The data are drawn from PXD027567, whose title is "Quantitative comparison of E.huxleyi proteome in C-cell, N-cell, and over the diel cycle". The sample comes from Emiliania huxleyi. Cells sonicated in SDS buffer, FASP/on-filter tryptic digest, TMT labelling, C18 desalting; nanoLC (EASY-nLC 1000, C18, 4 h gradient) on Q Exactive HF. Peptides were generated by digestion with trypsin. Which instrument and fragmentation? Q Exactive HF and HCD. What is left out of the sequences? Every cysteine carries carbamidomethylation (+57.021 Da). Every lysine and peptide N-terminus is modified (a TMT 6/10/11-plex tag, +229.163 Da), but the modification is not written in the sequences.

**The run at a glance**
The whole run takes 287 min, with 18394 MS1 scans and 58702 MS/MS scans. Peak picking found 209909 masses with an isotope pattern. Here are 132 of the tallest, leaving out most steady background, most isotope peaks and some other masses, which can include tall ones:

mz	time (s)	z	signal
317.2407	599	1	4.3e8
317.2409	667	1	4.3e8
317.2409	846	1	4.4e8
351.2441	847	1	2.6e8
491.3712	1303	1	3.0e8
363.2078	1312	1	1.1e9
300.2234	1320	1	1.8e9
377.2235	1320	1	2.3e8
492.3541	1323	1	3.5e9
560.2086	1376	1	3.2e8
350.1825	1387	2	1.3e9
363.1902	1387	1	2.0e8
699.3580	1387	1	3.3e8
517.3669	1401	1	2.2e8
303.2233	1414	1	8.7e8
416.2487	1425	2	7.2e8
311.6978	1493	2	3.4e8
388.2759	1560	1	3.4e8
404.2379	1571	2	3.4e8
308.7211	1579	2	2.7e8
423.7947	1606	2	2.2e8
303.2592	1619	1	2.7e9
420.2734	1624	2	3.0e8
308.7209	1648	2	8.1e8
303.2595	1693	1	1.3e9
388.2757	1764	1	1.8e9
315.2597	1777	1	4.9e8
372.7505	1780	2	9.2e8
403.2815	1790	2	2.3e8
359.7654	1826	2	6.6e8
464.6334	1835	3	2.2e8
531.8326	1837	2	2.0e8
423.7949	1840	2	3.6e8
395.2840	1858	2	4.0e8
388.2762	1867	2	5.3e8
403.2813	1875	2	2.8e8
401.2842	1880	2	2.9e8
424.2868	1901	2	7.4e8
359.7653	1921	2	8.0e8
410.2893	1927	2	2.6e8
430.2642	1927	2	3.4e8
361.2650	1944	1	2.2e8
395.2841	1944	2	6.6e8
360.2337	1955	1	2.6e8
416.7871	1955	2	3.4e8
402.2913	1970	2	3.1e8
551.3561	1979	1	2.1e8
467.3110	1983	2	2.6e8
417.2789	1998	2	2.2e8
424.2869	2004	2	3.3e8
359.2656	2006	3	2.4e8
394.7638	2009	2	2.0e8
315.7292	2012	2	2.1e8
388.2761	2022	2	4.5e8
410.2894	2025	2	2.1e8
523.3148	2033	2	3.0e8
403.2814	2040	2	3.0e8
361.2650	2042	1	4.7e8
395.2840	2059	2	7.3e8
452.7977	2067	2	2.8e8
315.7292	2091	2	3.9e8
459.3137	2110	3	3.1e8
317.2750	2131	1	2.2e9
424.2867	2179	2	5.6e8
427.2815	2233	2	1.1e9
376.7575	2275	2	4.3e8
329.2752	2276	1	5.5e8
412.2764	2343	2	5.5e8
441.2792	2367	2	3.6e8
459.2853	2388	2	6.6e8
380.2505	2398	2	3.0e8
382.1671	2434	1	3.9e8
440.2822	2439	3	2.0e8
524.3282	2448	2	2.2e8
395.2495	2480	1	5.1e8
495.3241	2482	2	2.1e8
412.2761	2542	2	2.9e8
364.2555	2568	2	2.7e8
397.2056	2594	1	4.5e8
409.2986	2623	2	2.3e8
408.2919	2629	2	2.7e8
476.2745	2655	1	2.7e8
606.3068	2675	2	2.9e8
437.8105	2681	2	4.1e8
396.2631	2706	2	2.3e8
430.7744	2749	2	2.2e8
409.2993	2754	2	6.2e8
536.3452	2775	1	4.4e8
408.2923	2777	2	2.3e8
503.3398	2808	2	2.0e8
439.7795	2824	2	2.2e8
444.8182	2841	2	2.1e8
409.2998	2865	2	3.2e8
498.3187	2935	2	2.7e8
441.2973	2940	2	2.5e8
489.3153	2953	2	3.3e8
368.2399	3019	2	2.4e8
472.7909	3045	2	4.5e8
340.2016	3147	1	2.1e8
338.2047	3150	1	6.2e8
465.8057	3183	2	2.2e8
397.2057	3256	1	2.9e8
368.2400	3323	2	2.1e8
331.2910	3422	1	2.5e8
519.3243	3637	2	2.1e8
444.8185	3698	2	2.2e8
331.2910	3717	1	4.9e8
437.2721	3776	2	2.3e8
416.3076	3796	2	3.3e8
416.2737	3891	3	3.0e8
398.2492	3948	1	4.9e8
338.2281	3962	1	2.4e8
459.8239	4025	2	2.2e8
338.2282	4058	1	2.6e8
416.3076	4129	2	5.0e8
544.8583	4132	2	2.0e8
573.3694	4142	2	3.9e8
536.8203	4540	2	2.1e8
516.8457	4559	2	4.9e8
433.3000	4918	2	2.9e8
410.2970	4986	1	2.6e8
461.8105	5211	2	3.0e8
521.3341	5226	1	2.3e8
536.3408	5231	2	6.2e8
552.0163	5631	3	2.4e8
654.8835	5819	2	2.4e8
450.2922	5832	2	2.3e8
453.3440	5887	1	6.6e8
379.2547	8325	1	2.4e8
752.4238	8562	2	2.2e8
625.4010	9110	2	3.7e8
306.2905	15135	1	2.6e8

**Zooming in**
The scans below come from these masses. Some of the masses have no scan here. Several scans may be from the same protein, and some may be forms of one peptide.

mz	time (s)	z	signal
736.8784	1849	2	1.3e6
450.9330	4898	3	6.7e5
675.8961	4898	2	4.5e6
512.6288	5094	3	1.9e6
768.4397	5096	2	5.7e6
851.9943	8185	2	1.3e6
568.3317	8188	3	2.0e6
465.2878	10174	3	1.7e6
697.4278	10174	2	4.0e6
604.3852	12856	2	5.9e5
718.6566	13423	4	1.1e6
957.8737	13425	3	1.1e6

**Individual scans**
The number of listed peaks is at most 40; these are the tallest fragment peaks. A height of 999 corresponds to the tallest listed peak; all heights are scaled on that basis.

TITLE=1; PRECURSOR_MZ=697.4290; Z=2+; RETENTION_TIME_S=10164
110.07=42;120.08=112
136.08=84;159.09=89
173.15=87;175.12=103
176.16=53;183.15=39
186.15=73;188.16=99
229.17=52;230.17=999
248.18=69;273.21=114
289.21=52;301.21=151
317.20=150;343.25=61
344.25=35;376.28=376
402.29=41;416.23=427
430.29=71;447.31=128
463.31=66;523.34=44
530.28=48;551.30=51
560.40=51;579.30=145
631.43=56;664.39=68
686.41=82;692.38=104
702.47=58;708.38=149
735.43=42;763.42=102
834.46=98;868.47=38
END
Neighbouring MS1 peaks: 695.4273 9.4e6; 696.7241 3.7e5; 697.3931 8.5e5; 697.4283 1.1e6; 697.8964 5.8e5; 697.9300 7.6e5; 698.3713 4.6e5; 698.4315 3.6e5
Likeliest peptide: ADYLAALAK (near certain, 99%)
Peak annotations:
whole tag: 230.17
b2: 416.23
y1: 376.28
b1: 301.21
b3: 579.30
y2: 447.31
a1: 273.21
b4: 692.38
b5: 763.42
b6: 834.46
imm Y: 136.08
y2-NH3: 430.29
a4: 664.39
y5: 702.47
y4: 631.43
y3: 560.40
a3: 551.30
a5: 735.43

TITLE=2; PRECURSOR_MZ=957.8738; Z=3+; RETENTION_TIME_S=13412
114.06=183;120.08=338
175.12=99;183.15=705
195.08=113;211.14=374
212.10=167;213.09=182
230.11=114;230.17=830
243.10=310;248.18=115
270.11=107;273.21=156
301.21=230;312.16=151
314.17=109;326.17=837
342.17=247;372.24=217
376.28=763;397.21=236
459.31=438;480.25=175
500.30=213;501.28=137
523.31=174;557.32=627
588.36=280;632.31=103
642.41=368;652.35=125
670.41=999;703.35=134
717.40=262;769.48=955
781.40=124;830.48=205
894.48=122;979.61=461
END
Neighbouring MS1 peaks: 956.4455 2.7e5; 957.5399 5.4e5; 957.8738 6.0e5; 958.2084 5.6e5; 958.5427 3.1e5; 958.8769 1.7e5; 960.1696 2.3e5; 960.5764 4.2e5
Likeliest peptide: AAQGIVPLPLDATQTASLIEEM[Oxidation]K at M+1 (near certain, 99%)
Peak annotations:
b5: 670.41
b6: 769.48
int PLD: 326.17
whole tag: 230.17
y1: 376.28
int PL-CO: 183.15
b4: 557.32
b8: 979.61
y2-CH4SO: 459.31
int PL: 211.14
a5: 642.41
y3-CH4SO: 588.36
y4-CH4SO: 717.40
int PLDA: 397.21
b1: 301.21
b2: 372.24
b3: 500.30
y5-CH4SO: 830.48
y2: 523.31
int TQ-H2O: 212.10
a1: 273.21
y3: 652.35
y4: 781.40
y5: 894.48
int TQ: 230.11

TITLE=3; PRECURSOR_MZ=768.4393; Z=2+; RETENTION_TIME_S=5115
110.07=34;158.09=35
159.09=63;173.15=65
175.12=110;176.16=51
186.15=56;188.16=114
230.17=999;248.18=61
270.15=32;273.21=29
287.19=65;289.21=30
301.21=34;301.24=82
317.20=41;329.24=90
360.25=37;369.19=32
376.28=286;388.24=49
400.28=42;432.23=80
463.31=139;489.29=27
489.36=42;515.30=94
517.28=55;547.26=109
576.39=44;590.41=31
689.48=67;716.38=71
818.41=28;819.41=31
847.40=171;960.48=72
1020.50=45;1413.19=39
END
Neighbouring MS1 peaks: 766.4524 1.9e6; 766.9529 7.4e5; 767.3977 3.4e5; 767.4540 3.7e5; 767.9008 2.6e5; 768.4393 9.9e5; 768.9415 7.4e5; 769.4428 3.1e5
Likeliest peptide: GTETNDLISK (near certain, 99%)
Peak annotations:
whole tag: 230.17
y1: 376.28
b6: 847.40
y2: 463.31
b7: 960.48
y4: 689.48
b1: 287.19
b3: 517.28
b2: 388.24
y3: 576.39
a2: 360.25
a3: 489.29

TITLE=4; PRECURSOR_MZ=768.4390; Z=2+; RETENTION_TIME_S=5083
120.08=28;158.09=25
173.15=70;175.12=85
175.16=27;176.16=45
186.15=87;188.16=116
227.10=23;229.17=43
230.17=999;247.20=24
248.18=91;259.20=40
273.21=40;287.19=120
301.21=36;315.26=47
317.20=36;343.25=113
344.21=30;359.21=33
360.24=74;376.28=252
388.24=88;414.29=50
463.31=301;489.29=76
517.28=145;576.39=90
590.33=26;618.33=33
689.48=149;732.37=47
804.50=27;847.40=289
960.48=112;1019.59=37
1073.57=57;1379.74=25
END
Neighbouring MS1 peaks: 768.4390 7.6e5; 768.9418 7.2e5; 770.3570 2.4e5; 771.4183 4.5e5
Same precursor as scan 3. The peaks in common include scan 3's b2, b3, b6, b7, y1, y2, y3 and y4.
Likeliest peptide: GTETNDLISK (near certain, 99%)
Peak annotations:
whole tag: 230.17
y2: 463.31
b6: 847.40
y1: 376.28
y4: 689.48
b3: 517.28
b1: 287.19
b7: 960.48
y3: 576.39
b2: 388.24
a3: 489.29
a2: 360.24
b8: 1073.57
b5: 732.37
a1: 259.20
y7: 1019.59
b4: 618.33
y5: 804.50
a4: 590.33

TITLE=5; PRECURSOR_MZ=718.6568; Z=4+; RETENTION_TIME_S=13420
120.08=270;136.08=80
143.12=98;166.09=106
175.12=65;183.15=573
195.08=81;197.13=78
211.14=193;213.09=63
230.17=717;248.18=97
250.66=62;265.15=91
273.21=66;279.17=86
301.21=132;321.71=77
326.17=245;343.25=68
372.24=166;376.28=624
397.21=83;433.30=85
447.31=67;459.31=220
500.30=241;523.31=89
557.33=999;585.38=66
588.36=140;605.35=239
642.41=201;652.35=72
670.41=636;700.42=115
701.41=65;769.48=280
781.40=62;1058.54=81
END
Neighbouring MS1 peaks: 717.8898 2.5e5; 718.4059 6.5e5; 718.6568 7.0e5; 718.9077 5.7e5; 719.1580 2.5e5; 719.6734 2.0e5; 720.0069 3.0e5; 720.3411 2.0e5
Likeliest peptide: AAQGIVPLPLDATQTASLIEEM[Oxidation]K at M+1 (very likely, 90%)
Peak annotations:
b4: 557.33
whole tag: 230.17
b5: 670.41
y1: 376.28
int PL-CO: 183.15
b6: 769.48
int PLD: 326.17
b3: 500.30
y2-CH4SO: 459.31
a5: 642.41
int PL: 211.14
b2: 372.24
y3-CH4SO: 588.36
b1: 301.21
y2: 523.31
int PLDA: 397.21
int VP: 197.13
y3: 652.35
a1: 273.21
y4: 781.40

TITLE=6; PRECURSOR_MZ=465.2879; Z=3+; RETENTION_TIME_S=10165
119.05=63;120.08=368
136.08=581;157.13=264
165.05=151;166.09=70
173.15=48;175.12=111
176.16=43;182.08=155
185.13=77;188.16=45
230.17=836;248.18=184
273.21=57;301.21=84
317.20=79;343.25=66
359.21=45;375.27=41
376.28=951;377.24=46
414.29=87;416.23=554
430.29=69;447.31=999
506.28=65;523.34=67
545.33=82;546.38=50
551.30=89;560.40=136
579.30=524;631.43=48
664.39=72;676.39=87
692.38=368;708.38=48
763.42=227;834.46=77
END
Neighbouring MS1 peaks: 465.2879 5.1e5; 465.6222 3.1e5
The same neutral mass as scan 1, at another charge and at about the same time. Shared peaks include scan 1's b3, b4, b5, b6, y1, y2, y3 and y4.
Likeliest peptide: ADYLAALAK (near certain, 99%)
Peak annotations:
y2: 447.31
y1: 376.28
whole tag: 230.17
imm Y: 136.08
b2: 416.23
b3: 579.30
b4: 692.38
int LA-CO: 157.13
b5: 763.42
y3: 560.40
a3: 551.30
b1: 301.21
b6: 834.46
int LA: 185.13
a4: 664.39
y2-NH3: 430.29
a1: 273.21
y4: 631.43

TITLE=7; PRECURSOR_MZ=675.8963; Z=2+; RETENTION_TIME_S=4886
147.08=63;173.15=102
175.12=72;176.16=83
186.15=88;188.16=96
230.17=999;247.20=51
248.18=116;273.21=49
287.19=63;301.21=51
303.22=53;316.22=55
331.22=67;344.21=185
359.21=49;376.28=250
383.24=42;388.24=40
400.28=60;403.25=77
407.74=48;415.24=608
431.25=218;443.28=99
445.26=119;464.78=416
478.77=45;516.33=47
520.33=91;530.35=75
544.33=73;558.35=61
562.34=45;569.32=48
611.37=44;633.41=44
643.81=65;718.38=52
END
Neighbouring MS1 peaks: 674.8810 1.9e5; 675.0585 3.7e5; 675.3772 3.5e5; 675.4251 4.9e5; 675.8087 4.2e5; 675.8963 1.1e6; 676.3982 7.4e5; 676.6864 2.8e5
Likeliest peptide: TGGICIGSK (near certain, 99%)
Peak annotations:
whole tag: 230.17
y1: 376.28
b3: 445.26
y3: 520.33
a4: 530.35
b1: 331.22
b4: 558.35
a1: 303.22
b5: 718.38
y4: 633.41
b2: 388.24

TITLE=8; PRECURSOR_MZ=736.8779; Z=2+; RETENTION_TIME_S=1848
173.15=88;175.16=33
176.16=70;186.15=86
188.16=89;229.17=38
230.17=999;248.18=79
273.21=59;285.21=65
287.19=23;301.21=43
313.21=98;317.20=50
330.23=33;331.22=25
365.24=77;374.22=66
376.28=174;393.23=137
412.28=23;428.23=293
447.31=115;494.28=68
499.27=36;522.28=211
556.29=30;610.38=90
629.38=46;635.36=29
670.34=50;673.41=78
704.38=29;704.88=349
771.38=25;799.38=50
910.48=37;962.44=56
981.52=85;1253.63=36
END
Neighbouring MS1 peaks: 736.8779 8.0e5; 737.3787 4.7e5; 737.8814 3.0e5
Likeliest peptide: M[Oxidation]DAGNEYAK (very likely, 90%)
Peak annotations:
whole tag: 230.17
precursor-CH4SO^2+: 704.88
b2-CH4SO: 428.23
y1: 376.28
y2: 447.31
y3: 610.38
y7: 981.52
b7-CH4SO: 962.44
b6-CH4SO: 799.38
b5-CH4SO: 670.34
y6: 910.48
b3-CH4SO: 499.27
b4-CH4SO: 556.29

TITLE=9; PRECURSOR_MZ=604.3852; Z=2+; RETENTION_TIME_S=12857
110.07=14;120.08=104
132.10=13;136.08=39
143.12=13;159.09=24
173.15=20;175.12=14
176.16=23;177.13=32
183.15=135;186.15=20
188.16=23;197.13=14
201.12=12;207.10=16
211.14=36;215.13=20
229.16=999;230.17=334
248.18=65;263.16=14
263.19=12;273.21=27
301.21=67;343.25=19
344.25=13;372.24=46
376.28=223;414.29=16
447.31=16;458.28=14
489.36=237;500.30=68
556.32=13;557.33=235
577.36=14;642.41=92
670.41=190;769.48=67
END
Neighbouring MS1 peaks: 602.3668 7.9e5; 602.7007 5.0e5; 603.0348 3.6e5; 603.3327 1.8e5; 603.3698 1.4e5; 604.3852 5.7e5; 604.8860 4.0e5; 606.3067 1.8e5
Likeliest peptide: AAQGIVPLPL (near certain, 99%)
Peak annotations:
y2: 229.16
whole tag: 230.17
b4: 557.33
b5: 670.41
a5: 642.41
b3: 500.30
b1: 301.21
b6: 769.48
b2: 372.24
y2-H2O: 211.14
a1: 273.21
int VP: 197.13
a2: 344.25
y1: 132.10

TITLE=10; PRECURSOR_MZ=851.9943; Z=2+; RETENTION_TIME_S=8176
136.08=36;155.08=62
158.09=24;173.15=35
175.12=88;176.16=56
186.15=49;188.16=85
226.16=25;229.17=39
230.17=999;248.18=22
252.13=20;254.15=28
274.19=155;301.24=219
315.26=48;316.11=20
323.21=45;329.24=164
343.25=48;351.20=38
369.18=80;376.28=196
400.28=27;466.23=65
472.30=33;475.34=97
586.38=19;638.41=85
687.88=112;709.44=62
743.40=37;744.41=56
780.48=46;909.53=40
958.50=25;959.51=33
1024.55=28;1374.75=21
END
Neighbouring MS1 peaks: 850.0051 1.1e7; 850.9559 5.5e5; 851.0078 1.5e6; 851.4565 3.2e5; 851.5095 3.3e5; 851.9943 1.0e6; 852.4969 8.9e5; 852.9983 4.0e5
Likeliest peptide: VPPGVDEAAYVK (near certain, 99%)
Peak annotations:
whole tag: 230.17
a1: 301.24
y1: 376.28
b1: 329.24
y11^2+: 687.88
y2: 475.34
y3: 638.41
int PGVD: 369.18
int PPGVD: 466.23
y4: 709.44
y5: 780.48
y6: 909.53
int PPGV: 351.20
imm Y: 136.08
int PGV: 254.15
y7: 1024.55
y11: 1374.75
int PPG: 252.13
int DEA: 316.11

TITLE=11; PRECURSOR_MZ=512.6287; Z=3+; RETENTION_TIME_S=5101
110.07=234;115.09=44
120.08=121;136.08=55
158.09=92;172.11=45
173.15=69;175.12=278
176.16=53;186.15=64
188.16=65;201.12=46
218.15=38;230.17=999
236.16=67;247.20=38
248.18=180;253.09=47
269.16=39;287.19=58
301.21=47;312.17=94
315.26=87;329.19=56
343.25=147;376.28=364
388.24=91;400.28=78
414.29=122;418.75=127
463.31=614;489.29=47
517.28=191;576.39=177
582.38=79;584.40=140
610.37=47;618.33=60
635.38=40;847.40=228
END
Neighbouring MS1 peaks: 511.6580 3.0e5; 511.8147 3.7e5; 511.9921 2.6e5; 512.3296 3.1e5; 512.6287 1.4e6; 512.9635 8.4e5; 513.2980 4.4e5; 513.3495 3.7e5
Same neutral mass as scan 3, at another charge and at about the same time. Shared peaks include scan 3's b1, b2, b3, b6, y1, y2 and y3.
Likeliest peptide: GTETNDLISK (near certain, 99%)
Peak annotations:
whole tag: 230.17
y2: 463.31
y1: 376.28
b6: 847.40
b3: 517.28
y3: 576.39
b2: 388.24
b4: 618.33
b1: 287.19
a3: 489.29

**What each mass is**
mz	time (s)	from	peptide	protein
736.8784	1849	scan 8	M[Oxidation]DAGNEYAK	Aconitate hydratase B (A0A7S3W9P0)
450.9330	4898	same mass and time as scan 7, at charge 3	TGGICIGSK	Aconitate hydratase B (A0A7S3W9P0)
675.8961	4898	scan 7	TGGICIGSK	Aconitate hydratase B (A0A7S3W9P0)
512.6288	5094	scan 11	GTETNDLISK	a variant or close relative of Aconitate hydratase B (A0A7S3W9P0)
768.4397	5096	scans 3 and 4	GTETNDLISK	a variant or close relative of Aconitate hydratase B (A0A7S3W9P0)
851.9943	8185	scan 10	VPPGVDEAAYVK	Aconitate hydratase B (A0A7S3W9P0)
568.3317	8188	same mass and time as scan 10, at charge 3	VPPGVDEAAYVK	Aconitate hydratase B (A0A7S3W9P0)
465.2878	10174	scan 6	ADYLAALAK	Aconitate hydratase B (A0A7S3W9P0)
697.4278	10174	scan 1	ADYLAALAK	Aconitate hydratase B (A0A7S3W9P0)
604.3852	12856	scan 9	AAQGIVPLPL	Aconitate hydratase B (A0A7S3W9P0)
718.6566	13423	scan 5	AAQGIVPLPLDATQTASLIEEM[Oxidation]K at M+1	a variant or close relative of Aconitate hydratase B (A0A7S3W9P0)
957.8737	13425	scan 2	AAQGIVPLPLDATQTASLIEEM[Oxidation]K at M+1	a variant or close relative of Aconitate hydratase B (A0A7S3W9P0)

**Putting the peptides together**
- Scans 1, 2, 3, 4, 5, 6, 7, 8, 9, 10 and 11: 7 peptides of Aconitate hydratase B (EHUX00137_LOCUS14710, A0A7S3W9P0) or of its close relatives.